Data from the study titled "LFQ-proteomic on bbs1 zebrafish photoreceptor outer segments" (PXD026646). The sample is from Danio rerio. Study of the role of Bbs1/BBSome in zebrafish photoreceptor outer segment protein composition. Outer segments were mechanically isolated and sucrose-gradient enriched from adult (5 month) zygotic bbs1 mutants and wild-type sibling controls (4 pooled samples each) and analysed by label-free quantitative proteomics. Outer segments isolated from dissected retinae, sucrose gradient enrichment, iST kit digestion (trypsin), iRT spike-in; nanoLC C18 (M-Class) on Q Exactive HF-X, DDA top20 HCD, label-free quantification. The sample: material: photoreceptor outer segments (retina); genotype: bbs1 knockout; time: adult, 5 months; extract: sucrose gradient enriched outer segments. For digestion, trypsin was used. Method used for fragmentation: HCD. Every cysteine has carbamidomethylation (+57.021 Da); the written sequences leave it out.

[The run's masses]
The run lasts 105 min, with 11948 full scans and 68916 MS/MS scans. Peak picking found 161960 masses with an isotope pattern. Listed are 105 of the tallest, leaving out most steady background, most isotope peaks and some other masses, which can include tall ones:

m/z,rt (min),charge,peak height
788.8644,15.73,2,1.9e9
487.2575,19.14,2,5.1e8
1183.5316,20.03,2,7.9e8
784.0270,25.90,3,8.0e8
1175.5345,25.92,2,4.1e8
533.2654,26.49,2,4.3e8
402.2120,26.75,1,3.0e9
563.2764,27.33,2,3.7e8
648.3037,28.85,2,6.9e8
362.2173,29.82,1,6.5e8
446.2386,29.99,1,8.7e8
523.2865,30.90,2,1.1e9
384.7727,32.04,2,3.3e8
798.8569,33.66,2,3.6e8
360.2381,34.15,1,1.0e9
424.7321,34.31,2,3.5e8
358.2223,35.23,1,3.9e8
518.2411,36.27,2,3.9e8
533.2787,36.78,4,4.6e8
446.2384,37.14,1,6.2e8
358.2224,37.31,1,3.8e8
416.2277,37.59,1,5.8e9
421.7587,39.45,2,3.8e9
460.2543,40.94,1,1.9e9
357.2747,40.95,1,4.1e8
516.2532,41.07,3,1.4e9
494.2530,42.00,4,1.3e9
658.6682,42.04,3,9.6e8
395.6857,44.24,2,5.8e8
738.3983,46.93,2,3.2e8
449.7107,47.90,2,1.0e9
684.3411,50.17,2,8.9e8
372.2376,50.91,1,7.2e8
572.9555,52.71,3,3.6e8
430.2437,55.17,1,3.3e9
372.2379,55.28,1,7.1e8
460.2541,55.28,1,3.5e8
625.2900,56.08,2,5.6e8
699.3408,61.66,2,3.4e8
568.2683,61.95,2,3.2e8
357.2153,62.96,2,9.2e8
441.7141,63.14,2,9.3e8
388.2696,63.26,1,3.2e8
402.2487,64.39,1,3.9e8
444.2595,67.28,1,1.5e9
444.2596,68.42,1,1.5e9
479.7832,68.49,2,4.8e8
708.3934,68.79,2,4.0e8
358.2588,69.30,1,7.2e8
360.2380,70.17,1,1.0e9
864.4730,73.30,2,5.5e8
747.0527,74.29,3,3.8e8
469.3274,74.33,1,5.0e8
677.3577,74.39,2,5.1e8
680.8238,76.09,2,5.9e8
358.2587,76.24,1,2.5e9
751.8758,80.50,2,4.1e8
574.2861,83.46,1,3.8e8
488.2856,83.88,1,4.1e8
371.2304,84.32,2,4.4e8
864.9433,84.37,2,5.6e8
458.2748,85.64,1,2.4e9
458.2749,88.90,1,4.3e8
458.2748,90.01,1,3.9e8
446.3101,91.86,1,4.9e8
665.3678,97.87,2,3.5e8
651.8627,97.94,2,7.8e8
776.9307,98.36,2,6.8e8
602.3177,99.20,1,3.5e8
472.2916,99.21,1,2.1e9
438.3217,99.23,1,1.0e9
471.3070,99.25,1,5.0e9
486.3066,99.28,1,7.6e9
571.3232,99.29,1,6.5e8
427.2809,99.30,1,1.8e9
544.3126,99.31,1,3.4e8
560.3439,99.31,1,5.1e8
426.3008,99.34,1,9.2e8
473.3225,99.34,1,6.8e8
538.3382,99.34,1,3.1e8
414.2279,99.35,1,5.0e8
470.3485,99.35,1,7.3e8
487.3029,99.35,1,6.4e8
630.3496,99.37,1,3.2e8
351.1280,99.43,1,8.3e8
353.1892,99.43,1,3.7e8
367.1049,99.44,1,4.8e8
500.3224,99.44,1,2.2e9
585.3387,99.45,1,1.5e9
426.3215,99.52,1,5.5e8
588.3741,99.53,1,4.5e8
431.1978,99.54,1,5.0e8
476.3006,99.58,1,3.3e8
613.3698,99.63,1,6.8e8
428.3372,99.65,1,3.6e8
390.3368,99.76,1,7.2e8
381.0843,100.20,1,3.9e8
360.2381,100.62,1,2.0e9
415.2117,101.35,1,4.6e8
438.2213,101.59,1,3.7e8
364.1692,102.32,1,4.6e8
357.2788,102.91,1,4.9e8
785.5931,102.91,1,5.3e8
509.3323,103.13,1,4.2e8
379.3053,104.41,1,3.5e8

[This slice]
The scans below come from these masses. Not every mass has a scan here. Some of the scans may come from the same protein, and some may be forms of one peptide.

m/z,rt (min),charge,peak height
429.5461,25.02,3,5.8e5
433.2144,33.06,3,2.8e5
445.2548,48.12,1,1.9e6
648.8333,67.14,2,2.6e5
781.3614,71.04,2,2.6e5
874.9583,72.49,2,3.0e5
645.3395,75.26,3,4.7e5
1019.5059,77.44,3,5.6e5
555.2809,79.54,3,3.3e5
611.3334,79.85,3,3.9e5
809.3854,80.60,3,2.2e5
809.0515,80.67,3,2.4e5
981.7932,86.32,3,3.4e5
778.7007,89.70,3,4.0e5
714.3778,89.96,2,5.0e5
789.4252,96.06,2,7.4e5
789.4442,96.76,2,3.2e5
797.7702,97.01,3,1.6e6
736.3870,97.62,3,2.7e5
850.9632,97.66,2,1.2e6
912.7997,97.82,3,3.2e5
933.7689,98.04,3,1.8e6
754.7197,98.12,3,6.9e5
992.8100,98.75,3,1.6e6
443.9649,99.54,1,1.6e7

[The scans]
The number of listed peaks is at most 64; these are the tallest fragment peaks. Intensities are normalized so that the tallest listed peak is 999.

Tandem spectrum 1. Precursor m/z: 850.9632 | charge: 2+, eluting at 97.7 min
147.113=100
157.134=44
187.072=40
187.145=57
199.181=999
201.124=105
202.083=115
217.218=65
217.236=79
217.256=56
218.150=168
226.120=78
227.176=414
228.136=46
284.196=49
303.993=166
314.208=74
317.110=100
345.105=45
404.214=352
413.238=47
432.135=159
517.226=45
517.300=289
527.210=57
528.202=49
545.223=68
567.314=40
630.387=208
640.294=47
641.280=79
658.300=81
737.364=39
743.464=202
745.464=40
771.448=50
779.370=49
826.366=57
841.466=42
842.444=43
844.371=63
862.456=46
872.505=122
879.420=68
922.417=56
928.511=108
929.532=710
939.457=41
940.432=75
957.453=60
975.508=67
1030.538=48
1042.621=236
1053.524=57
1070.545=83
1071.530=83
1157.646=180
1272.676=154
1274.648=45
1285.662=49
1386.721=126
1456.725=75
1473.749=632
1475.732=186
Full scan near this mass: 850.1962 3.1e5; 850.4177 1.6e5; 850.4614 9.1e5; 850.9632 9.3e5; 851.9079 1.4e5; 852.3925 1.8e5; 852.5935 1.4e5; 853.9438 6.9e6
Possible peptides:
* LISNDDLGELLLGEAK selected as M+1: secure, 99%
Protein: Tetratricopeptide repeat protein 7B (ttc7b, A0A8M3AJW5)
Assigned peaks:
147.113  y(1)+
187.072  GE internal
199.181  a(2)+
201.124  y(2)-NH3+
202.083  SN internal
218.150  y(2)+
227.176  b(2)+
284.196  LLG internal
314.208  b(3)+
317.110  SND internal
345.105  NDD internal
404.214  y(4)+
413.238  LGEL internal
432.135  SNDD internal
517.300  y(5)+
630.387  y(6)+
640.294  b(6)-H2O+
641.280  b(6)-NH3+
658.300  b(6)+
743.464  y(7)+
841.466  precursor-H2O++
872.505  y(8)+
929.532  y(9)+
939.457  b(9)-H2O+
940.432  b(9)-NH3+
957.453  b(9)+
1042.621  y(10)+
1053.524  b(10)-NH3+
1070.545  b(10)+
1157.646  y(11)+
1272.676  y(12)+
1386.721  y(13)+
1456.725  y(14)-NH3+
1473.749  y(14)+

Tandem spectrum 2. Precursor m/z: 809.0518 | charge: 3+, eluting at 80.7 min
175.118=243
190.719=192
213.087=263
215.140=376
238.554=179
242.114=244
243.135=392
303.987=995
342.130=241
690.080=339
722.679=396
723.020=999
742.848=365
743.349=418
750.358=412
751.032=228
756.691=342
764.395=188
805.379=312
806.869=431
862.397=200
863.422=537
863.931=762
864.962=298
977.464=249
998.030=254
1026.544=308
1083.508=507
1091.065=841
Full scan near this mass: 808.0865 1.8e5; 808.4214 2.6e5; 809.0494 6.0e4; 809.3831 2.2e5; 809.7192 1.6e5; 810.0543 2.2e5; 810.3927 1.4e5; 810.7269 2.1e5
Possible peptides:
* ASTPDEVLQLWDQHGGTGSEAAR: probable, 90%
Protein: FAST kinase domain-containing protein 4 (tbrg4, E7F3K7)
Assigned peaks:
175.118  y(1)+
242.114  b(3)-H2O+
342.130  PDE internal
722.679  y(20)+++
742.848  y(14)++
743.349  y(14)++ 13C
805.379  y(9)+
806.869  y(15)++
863.422  y(16)++
863.931  y(16)++ 13C
977.464  y(18)++
1083.508  y(20)++

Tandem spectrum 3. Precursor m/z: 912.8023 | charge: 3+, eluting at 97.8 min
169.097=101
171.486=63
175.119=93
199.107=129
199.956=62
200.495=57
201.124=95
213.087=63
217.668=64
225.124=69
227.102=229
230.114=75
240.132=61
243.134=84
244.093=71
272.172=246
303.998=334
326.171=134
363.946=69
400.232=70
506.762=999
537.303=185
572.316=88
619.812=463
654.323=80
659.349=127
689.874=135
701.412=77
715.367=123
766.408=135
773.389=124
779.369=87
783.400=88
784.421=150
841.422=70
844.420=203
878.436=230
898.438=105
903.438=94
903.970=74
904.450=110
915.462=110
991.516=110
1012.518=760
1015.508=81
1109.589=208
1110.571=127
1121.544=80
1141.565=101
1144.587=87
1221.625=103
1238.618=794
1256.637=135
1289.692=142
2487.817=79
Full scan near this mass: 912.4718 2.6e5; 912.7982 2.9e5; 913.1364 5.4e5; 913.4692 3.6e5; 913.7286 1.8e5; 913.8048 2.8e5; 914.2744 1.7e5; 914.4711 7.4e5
Possible peptides:
* VLTLNDQPLDFLEPEPAANSTAQPR: secure, 99%
Protein: Mitochondrial fission factor homolog A (zgc:110130, Q503U3)
Assigned peaks:
169.097  PA internal
175.119  y(1)+
199.107  EP-CO internal
225.124  LE-H2O internal
227.102  EP internal
240.132  PAA internal
243.134  LE internal
244.093  DQ internal
272.172  y(2)+
326.171  PLD internal
400.232  y(3)+
506.762  y(10)++
572.316  y(5)+
619.812  y(12)++
659.349  y(6)+
715.367  PLDFLE internal
766.408  b(7)-H2O+
773.389  y(7)+
784.421  b(7)+
844.420  y(8)+
898.438  y(9)-NH3+
915.462  y(9)+
1012.518  y(10)+
1109.589  b(10)+
1141.565  y(11)+
1238.618  y(12)+
1256.637  b(11)+

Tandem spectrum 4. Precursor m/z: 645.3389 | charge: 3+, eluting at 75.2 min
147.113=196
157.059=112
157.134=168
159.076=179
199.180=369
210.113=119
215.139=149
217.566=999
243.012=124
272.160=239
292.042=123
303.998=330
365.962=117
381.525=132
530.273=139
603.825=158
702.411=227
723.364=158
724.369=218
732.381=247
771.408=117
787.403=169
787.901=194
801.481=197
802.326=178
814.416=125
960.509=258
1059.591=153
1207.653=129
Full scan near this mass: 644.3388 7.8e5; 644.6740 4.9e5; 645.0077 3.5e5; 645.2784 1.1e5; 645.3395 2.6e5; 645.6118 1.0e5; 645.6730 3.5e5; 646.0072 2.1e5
Possible peptides:
* SALAQQEFVDTHLYLAK: probable, 90%
Protein: Tetratricopeptide repeat protein 8 (ttc8, Q1RLX7)
Assigned peaks:
147.113  y(1)+
159.076  b(2)+
272.160  b(3)+
603.825  y(10)++
723.364  y(12)-H2O++
732.381  y(12)++
787.403  y(13)-H2O++
787.901  y(13)-NH3++
960.509  y(8)+
1059.591  y(9)+

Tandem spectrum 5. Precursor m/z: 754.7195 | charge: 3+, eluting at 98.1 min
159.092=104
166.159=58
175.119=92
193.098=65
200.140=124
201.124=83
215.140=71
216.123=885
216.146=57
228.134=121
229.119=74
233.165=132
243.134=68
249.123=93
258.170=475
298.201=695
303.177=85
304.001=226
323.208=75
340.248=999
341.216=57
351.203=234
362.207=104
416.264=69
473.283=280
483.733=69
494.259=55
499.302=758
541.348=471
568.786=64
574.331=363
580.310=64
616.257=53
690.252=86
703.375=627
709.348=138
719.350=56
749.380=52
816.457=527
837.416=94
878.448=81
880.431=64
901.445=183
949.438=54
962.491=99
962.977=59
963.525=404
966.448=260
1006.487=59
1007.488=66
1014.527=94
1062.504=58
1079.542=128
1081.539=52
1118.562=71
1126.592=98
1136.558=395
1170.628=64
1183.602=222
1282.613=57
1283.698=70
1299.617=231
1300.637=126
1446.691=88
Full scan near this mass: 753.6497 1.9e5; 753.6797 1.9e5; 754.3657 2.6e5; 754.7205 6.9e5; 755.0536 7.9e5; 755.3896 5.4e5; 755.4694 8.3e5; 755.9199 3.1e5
Possible peptides:
* PGPVTQEQELGYFLETGLQR: secure, 99%
Protein: Tetratricopeptide repeat protein 7B (ttc7b, A0A8M3AJW5)
Assigned peaks:
175.119  y(1)+
303.177  y(2)+
323.208  a(4)+
351.203  b(4)+
416.264  y(3)+
473.283  y(4)+
574.331  y(5)+
580.310  b(6)+
703.375  y(6)+
709.348  b(7)+
816.457  y(7)+
837.416  b(8)+
949.438  b(9)-NH3+
963.525  y(8)+
966.448  b(9)+
1062.504  b(10)-NH3+
1079.542  b(10)+
1126.592  y(9)+
1136.558  b(11)+
1183.602  y(10)+
1299.617  b(12)+
1446.691  b(13)+

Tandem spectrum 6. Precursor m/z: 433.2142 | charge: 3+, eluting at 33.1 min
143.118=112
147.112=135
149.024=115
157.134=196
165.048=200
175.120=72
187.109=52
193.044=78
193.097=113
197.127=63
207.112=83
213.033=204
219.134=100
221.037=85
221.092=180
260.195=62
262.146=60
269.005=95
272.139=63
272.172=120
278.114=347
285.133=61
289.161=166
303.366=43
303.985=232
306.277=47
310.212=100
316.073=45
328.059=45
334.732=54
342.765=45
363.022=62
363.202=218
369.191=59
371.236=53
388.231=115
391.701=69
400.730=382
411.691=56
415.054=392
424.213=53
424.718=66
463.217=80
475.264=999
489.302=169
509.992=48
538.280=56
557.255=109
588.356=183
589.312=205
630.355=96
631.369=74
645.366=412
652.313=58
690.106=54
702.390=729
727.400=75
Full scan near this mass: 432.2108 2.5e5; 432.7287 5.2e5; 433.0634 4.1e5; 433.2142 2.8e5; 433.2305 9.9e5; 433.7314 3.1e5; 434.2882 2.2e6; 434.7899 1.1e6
Possible peptides:
* ALSTSWNHEPR: probable, 90%
Protein: 3-oxoacyl-[acyl-carrier-protein] synthase, mitochondrial (oxsm, A0AC58HZN9)
Assigned peaks:
157.134  a(2)+
175.120  y(1)+
272.172  y(2)+
463.217  y(7)++
538.280  y(4)+
557.255  y(9)++
652.313  y(5)+

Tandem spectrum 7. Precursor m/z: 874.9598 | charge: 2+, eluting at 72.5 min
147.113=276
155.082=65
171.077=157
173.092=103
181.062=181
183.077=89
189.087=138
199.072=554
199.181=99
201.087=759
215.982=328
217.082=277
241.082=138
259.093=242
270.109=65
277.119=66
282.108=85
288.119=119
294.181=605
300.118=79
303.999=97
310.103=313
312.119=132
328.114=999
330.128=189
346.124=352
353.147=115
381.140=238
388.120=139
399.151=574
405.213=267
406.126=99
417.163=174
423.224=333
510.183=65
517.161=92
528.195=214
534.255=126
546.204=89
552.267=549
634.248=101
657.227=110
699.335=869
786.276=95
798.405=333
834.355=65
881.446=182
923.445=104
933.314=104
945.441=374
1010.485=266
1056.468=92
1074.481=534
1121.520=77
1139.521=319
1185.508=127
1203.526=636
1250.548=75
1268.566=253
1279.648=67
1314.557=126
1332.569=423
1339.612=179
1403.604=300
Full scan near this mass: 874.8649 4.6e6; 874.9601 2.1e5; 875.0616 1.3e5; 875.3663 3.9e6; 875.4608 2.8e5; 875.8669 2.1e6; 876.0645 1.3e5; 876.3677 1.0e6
Possible peptides:
* LIGGESGLVALNGEEYK: uncertain, 60%
Protein: 3-oxoacyl-[acyl-carrier-protein] synthase, mitochondrial (oxsm, A0AC58HZN9), if the peptide is right
Assigned peaks:
147.113  y(1)+
199.181  a(2)+
923.445  y(8)+
1279.648  y(12)+
Another precursor seems to contribute: ESEAEEEM[Oxidation]VFEEFK/2 at m/z 874.87, with b(2)+ 217.082, y(2)+ 294.181, b(3)+ 346.124, b(4)+ 417.163, y(3)+ 423.224, b(5)+ 546.204, y(4)+ 552.267, y(5)+ 699.335, y(6)+ 798.405, y(7)+ 945.441, y(8)+ 1074.481, y(9)+ 1203.526, y(10)+ 1332.569, y(11)+ 1403.604

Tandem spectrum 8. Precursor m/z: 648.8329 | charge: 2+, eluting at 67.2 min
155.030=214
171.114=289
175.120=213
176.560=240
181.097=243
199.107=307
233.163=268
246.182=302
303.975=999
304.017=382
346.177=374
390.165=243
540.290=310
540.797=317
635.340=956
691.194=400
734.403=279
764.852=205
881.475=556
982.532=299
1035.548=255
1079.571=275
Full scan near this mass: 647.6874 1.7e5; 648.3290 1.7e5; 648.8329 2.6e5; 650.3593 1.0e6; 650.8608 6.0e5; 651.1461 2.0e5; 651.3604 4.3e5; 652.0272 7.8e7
Possible peptides:
* DTPTFVPYEVK selected as M+1: secure, 99%
Protein: Cell adhesion molecule L1-like a isoform X1 (chl1a, A0AB32TG05)
Assigned peaks:
246.182  y(2)+
346.177  PTF internal
390.165  PYE internal
540.290  y(9)++
635.340  y(5)+
734.403  y(6)+
881.475  y(7)+
982.532  y(8)+
1079.571  y(9)+

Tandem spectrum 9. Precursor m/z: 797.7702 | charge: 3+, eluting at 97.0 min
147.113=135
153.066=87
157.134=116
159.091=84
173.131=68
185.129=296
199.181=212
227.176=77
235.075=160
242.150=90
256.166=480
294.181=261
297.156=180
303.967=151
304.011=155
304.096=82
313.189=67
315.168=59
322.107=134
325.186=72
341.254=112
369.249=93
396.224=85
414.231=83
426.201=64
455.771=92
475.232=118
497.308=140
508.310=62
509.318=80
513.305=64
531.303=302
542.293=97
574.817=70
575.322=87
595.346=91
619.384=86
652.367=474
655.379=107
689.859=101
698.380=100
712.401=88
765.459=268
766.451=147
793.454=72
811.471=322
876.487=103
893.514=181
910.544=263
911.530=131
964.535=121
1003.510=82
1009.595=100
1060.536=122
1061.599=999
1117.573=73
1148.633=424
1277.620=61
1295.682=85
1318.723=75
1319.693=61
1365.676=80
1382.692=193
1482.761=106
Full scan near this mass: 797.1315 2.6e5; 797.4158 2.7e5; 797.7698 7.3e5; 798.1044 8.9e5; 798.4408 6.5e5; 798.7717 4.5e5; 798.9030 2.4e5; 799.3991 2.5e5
Possible peptides:
* IAALQSAGVVVSM[Oxidation]SPAQLGSTIFK: secure, 99%
Protein: Succinate--CoA ligase [ADP/GDP-forming] subunit alpha, mitochondrial (suclg1, Q66I58)
Assigned peaks:
147.113  y(1)+
157.134  a(2)+
185.129  b(2)+
235.075  SM[Oxidation] internal
242.150  LQ internal
256.166  b(3)+
294.181  y(2)+
297.156  PAQ internal
304.096  SM[Oxidation]S-H2O internal
313.189  ALQ internal
315.168  SAGV internal
322.107  SM[Oxidation]S internal
341.254  a(4)+
369.249  b(4)+
497.308  b(5)+
508.310  y(4)+
531.303  y(10)++
574.817  y(11)++
575.322  y(11)++ 13C
595.346  y(5)+
652.367  y(6)+
655.379  b(7)+
712.401  b(8)+
765.459  y(7)+
793.454  b(9)-H2O+
811.471  b(9)+
876.487  y(8)-NH3+
893.514  y(8)+
910.544  b(10)+
964.535  y(9)+
1003.510  y(20)-NH3++
1009.595  b(11)+
1061.599  y(10)+
1148.633  y(11)+
1295.682  y(12)+
1365.676  y(13)-NH3+
1382.692  y(13)+

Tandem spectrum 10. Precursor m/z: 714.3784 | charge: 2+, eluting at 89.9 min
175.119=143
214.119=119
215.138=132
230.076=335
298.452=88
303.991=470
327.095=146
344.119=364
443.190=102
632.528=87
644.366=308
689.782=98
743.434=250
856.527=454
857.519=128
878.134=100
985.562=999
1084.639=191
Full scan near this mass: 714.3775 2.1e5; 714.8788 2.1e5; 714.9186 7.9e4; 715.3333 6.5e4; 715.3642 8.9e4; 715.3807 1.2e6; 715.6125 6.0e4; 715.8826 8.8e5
Possible peptides:
* DNNVELVQDILR: secure, 99%
Protein: MAGUK p55 subfamily member 2b isoform X1 (mpp2b, A0A8M2B2Q1)
Assigned peaks:
175.119  y(1)+
214.119  NV internal
230.076  b(2)+
327.095  b(3)-NH3+
344.119  b(3)+
443.190  b(4)+
644.366  y(5)+
743.434  y(6)+
856.527  y(7)+
985.562  y(8)+
1084.639  y(9)+

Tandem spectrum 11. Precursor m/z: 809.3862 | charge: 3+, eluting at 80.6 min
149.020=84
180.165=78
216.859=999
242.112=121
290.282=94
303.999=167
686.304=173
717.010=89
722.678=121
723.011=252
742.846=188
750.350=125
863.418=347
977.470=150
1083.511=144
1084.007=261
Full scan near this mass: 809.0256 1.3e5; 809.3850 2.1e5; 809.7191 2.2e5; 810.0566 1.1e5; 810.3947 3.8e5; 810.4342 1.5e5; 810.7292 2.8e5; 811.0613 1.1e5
Possible peptides:
* ASTPDEVLQLWDQHGGTGSEAAR selected as M+1: uncertain, 60%
Protein: FAST kinase domain-containing protein 4 (tbrg4, E7F3K7), if the peptide is right
Assigned peaks:
242.112  b(3)-H2O+
686.304  y(13)++
722.678  y(20)+++
723.011  y(20)+++ 13C
742.846  y(14)++
863.418  y(16)++
977.470  y(18)++
1083.511  y(20)++
1084.007  y(20)++ 13C

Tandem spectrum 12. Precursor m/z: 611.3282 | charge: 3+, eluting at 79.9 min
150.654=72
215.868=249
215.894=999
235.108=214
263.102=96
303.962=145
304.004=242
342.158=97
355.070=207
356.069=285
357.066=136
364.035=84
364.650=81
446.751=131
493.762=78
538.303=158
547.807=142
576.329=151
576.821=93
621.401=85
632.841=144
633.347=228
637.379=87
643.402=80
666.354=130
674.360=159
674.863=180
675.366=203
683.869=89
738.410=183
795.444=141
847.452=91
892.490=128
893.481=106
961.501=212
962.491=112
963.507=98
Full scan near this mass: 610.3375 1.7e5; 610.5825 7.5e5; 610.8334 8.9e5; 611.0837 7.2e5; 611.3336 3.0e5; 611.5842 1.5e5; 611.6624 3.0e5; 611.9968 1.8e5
Possible peptides:
* GFHLVEGLSPGTVYTVR: probable, 90%
Protein: Cell adhesion molecule L1-like a isoform X1 (chl1a, A0AB32TG05)
Assigned peaks:
342.158  b(3)+
446.751  y(8)++
538.303  y(4)+
637.379  y(5)+
738.410  y(6)+
795.444  y(7)+
892.490  y(8)+
961.501  y(9)-H2O+
962.491  y(9)-NH3+

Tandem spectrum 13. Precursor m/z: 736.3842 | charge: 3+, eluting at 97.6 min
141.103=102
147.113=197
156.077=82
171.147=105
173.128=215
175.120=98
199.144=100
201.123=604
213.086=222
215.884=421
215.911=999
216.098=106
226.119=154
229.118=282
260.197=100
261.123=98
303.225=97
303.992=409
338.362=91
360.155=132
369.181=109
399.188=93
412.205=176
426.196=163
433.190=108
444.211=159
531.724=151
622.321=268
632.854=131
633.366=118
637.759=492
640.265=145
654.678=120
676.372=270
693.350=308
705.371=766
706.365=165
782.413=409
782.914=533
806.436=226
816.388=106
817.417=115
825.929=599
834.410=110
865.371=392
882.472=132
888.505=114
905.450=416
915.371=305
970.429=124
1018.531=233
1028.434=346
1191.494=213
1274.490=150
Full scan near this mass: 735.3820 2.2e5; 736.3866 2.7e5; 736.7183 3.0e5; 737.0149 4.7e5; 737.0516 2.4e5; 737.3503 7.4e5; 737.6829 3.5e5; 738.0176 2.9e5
Possible peptides:
* DLNTLSPDSPAAHELICILK: probable, 90%
Protein: MAGUK p55 subfamily member 2b isoform X1 (mpp2b, A0A8M2B2Q1)
Assigned peaks:
147.113  y(1)+
201.123  a(2)+
229.118  b(2)+
260.197  y(2)+
426.196  b(4)-H2O+
444.211  b(4)+
632.854  y(11)++
676.372  y(12)++
782.413  y(14)++
782.914  y(14)++ 13C
817.417  y(15)-NH3++
825.929  y(15)++
882.472  y(16)++

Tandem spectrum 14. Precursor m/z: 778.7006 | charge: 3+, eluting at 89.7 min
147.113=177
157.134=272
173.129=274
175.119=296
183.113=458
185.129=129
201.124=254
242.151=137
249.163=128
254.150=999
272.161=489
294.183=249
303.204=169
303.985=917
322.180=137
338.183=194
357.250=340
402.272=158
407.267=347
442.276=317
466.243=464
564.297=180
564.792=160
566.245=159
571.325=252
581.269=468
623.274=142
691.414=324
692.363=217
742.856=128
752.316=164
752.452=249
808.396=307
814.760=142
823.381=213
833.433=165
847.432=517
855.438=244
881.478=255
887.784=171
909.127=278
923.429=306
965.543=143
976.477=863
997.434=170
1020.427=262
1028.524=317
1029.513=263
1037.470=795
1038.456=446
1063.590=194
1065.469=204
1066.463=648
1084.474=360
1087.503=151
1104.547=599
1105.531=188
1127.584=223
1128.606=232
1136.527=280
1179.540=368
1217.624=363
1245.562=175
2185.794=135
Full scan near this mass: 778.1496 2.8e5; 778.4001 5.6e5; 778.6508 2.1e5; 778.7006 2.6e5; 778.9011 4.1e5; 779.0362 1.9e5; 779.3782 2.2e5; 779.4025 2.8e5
Possible peptides:
* AYSHYFDLSIVNDNLDGAYR selected as M+1: secure, 99%
Protein: MAGUK p55 subfamily member 2b isoform X1 (mpp2b, A0A8M2B2Q1)
Assigned peaks:
175.119  y(1)+
338.183  y(2)+
466.243  y(4)+
581.269  y(5)+
808.396  y(7)+
923.429  y(8)+
997.434  b(8)+
1020.427  y(9)-NH3+
1037.470  y(9)+
1066.463  b(9)-H2O+
1084.474  b(9)+
1136.527  y(10)+
1179.540  b(10)-H2O+

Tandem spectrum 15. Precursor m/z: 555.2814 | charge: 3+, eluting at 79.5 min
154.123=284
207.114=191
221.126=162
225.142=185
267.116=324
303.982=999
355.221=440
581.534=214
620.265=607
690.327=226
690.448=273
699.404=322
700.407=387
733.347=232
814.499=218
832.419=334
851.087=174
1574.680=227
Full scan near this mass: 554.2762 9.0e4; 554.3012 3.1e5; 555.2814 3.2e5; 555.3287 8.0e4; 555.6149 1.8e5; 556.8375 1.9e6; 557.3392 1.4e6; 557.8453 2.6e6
Possible peptides:
* AYQQVLEVLDDSQR: uncertain, 60%
Protein: Mitochondrial fission factor homolog A (zgc:110130, Q503U3), if the peptide is right
Assigned peaks:
207.114  a(2)+
620.265  y(5)+
733.347  y(6)+
832.419  b(7)+

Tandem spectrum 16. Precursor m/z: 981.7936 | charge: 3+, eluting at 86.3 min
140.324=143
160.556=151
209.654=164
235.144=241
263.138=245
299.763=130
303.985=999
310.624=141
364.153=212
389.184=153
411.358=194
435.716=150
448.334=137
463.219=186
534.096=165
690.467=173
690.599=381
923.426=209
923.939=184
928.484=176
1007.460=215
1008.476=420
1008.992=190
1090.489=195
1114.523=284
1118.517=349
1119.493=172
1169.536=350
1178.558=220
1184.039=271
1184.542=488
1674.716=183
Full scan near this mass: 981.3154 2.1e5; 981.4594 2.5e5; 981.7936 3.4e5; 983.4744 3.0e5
Possible peptides:
* VYAEIMGYGLSGDASHITAPTADGDGAFR selected as M+1: probable, 90%
Protein: 3-oxoacyl-[acyl-carrier-protein] synthase, mitochondrial (oxsm, A0AC58HZN9)
Assigned peaks:
235.144  a(2)+
263.138  b(2)+
364.153  YAE internal
463.219  b(4)+
923.426  y(19)++
1008.476  y(21)++
1118.517  y(23)++
1178.558  y(12)+
1184.039  y(24)++
1184.542  y(24)++ 13C

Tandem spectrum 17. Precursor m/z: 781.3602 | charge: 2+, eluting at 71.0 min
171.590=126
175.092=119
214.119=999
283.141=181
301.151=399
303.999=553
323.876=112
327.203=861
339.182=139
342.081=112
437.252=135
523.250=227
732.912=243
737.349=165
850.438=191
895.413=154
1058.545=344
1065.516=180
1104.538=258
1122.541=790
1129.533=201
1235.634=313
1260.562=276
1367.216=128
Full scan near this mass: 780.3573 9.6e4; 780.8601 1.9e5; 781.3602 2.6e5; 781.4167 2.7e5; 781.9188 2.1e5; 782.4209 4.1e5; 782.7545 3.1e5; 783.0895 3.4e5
Possible peptides:
* NSVMSFDSSGVQFR selected as M+1: uncertain, 60%
Protein: Gamma-aminobutyric acid receptor subunit beta-4 isoform X1 (gabrb4, F1Q4Y6), if the peptide is right
Assigned peaks:
283.141  b(3)-H2O+
301.151  b(3)+
895.413  y(8)+
1129.533  y(10)+
1260.562  y(11)+

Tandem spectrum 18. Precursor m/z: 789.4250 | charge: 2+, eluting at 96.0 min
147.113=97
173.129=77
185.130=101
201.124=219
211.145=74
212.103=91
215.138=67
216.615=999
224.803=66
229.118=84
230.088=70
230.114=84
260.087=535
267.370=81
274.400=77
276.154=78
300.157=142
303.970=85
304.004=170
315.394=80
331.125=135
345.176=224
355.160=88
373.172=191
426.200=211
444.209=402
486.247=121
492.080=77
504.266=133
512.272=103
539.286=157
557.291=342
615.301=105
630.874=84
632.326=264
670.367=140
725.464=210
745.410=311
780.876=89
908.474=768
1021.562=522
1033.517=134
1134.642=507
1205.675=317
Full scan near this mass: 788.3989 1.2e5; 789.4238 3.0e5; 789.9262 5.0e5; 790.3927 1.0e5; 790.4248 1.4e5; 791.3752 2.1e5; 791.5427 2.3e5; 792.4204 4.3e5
Possible peptides:
* SGDIALLYLQEVEK: secure, 99%
Protein: Tetratricopeptide repeat protein 7B (ttc7b, A0A8M3AJW5)
Assigned peaks:
147.113  y(1)+
185.130  IA internal
201.124  DI-CO internal
229.118  DI internal
260.087  b(3)+
276.154  y(2)+
300.157  DIA internal
345.176  a(4)+
355.160  b(4)-H2O+
373.172  b(4)+
426.200  b(5)-H2O+
444.209  b(5)+
504.266  y(4)+
539.286  b(6)-H2O+
557.291  b(6)+
615.301  y(5)-NH3+
632.326  y(5)+
745.410  y(6)+
908.474  y(7)+
1021.562  y(8)+
1134.642  y(9)+
1205.675  y(10)+

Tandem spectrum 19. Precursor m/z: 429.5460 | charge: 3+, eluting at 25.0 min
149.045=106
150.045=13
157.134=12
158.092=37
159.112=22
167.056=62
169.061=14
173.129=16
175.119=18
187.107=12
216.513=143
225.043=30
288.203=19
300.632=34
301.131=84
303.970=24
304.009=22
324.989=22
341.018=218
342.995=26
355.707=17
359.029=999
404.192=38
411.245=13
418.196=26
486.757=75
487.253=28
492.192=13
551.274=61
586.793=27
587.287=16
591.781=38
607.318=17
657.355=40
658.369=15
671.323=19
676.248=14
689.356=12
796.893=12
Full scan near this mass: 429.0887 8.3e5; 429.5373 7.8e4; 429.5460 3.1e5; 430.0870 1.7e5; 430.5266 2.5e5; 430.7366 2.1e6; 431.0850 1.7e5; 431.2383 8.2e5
Possible peptides:
* NAEFDRHELR: probable, 90%
Protein: MAGUK p55 subfamily member 2b isoform X1 (mpp2b, A0A8M2B2Q1)
Assigned peaks:
158.092  a(2)+
169.061  b(2)-NH3+
175.119  y(1)+
288.203  y(2)+
355.707  y(5)++
486.757  y(7)++
551.274  y(8)++
586.793  y(9)++

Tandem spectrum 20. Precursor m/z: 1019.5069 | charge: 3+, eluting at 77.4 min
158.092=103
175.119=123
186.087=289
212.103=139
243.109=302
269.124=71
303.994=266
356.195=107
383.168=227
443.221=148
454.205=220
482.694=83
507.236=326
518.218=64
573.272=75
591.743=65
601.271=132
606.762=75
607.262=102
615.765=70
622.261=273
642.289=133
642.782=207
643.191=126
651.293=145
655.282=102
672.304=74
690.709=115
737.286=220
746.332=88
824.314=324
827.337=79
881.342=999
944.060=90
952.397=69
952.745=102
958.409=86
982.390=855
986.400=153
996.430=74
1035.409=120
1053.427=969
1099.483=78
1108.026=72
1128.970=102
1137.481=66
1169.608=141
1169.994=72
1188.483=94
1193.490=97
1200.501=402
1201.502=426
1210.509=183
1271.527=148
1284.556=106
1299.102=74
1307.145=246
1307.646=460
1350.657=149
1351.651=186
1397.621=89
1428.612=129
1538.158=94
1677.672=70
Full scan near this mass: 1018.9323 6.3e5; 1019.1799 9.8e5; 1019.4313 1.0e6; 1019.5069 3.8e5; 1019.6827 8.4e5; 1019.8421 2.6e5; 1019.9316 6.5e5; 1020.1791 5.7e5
Possible peptides:
* NAGLSPSDVSYINAHATSTPLGDAAENAAIK selected as M+1: uncertain, 60%
Protein: 3-oxoacyl-[acyl-carrier-protein] synthase, mitochondrial (oxsm, A0AC58HZN9), if the peptide is right
Assigned peaks:
158.092  a(2)+
186.087  b(2)+
243.109  b(3)+
356.195  b(4)+
443.221  b(5)+
1169.608  y(12)+
1307.145  y(26)++
1307.646  y(26)++ 13C
1350.657  y(27)++

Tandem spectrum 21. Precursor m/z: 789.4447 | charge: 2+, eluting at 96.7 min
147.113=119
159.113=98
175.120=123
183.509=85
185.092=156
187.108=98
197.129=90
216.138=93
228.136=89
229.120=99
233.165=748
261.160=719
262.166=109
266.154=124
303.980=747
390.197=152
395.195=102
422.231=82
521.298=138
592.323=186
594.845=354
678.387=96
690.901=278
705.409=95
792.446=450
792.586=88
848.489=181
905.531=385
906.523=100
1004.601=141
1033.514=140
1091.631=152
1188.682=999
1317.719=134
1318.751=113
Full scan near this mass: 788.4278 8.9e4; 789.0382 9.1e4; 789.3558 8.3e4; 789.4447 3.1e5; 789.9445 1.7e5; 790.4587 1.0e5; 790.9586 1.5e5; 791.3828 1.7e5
Possible peptides:
* LFEPSVLSLAVSSTK: secure, 99%
Protein: 3-oxoacyl-[acyl-carrier-protein] synthase, mitochondrial (oxsm, A0AC58HZN9)
Assigned peaks:
147.113  y(1)+
159.113  SV-CO internal
185.092  PS internal
187.108  SV internal
233.165  a(2)+
261.160  b(2)+
390.197  b(3)+
422.231  y(4)+
521.298  y(5)+
592.323  y(6)+
594.845  y(12)++
705.409  y(7)+
792.446  y(8)+
905.531  y(9)+
1004.601  y(10)+
1091.631  y(11)+
1188.682  y(12)+
1317.719  y(13)+

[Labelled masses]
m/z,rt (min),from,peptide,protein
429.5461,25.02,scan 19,NAEFDRHELR,mpp2b
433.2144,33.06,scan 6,ALSTSWNHEPR,oxsm
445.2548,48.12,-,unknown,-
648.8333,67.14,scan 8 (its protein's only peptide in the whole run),DTPTFVPYEVK selected as M+1,chl1a (rests on one peptide)
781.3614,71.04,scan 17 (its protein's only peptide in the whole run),NSVMSFDSSGVQFR selected as M+1 (uncertain),"gabrb4, if the peptide is right (rests on one peptide)"
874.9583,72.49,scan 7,LIGGESGLVALNGEEYK (uncertain),"oxsm, if the peptide is right"
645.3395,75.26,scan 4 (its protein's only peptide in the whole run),SALAQQEFVDTHLYLAK,ttc8 (rests on one peptide)
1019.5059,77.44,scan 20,NAGLSPSDVSYINAHATSTPLGDAAENAAIK selected as M+1 (uncertain),"oxsm, if the peptide is right"
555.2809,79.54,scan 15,AYQQVLEVLDDSQR (uncertain),"zgc:110130, if the peptide is right"
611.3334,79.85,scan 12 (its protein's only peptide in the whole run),GFHLVEGLSPGTVYTVR,chl1a (rests on one peptide)
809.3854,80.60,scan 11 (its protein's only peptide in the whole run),ASTPDEVLQLWDQHGGTGSEAAR selected as M+1 (uncertain),"tbrg4, if the peptide is right (rests on one peptide)"
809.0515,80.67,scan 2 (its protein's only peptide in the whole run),ASTPDEVLQLWDQHGGTGSEAAR,tbrg4 (rests on one peptide)
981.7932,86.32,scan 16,VYAEIMGYGLSGDASHITAPTADGDGAFR selected as M+1,oxsm
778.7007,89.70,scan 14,AYSHYFDLSIVNDNLDGAYR selected as M+1,mpp2b
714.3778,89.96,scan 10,DNNVELVQDILR,mpp2b
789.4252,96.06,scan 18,SGDIALLYLQEVEK,ttc7b
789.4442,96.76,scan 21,LFEPSVLSLAVSSTK,oxsm
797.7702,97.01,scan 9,IAALQSAGVVVSM[Oxidation]SPAQLGSTIFK,suclg1
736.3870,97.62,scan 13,DLNTLSPDSPAAHELICILK,mpp2b
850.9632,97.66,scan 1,LISNDDLGELLLGEAK selected as M+1,ttc7b
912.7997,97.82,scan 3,VLTLNDQPLDFLEPEPAANSTAQPR,zgc:110130
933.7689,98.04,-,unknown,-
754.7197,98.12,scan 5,PGPVTQEQELGYFLETGLQR,ttc7b
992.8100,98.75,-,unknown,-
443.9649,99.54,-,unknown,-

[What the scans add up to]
- Scans 1, 5 and 18: 3 peptides of Tetratricopeptide repeat protein 7B (ttc7b, A0A8M3AJW5). These scans cover residues 37-52, 180-193 and 206-225 of its 916 residues.
- Scans 6, 16 and 21: 3 peptides of 3-oxoacyl-[acyl-carrier-protein] synthase, mitochondrial (oxsm, A0AC58HZN9). These scans cover residues 246-256, 293-321 and 361-375 of its 454 residues. Scans 7 and 20 may belong here too.
- Scans 8 and 12: 2 peptides of Cell adhesion molecule L1-like a isoform X1 (chl1a, A0AB32TG05). These scans cover residues 776-786 and 1137-1153 of its 1310 residues.
- Scans 10, 13, 14 and 19: 4 peptides of MAGUK p55 subfamily member 2b isoform X1 (mpp2b, A0A8M2B2Q1). These scans cover residues 73-104, 337-346 and 520-539 of its 561 residues.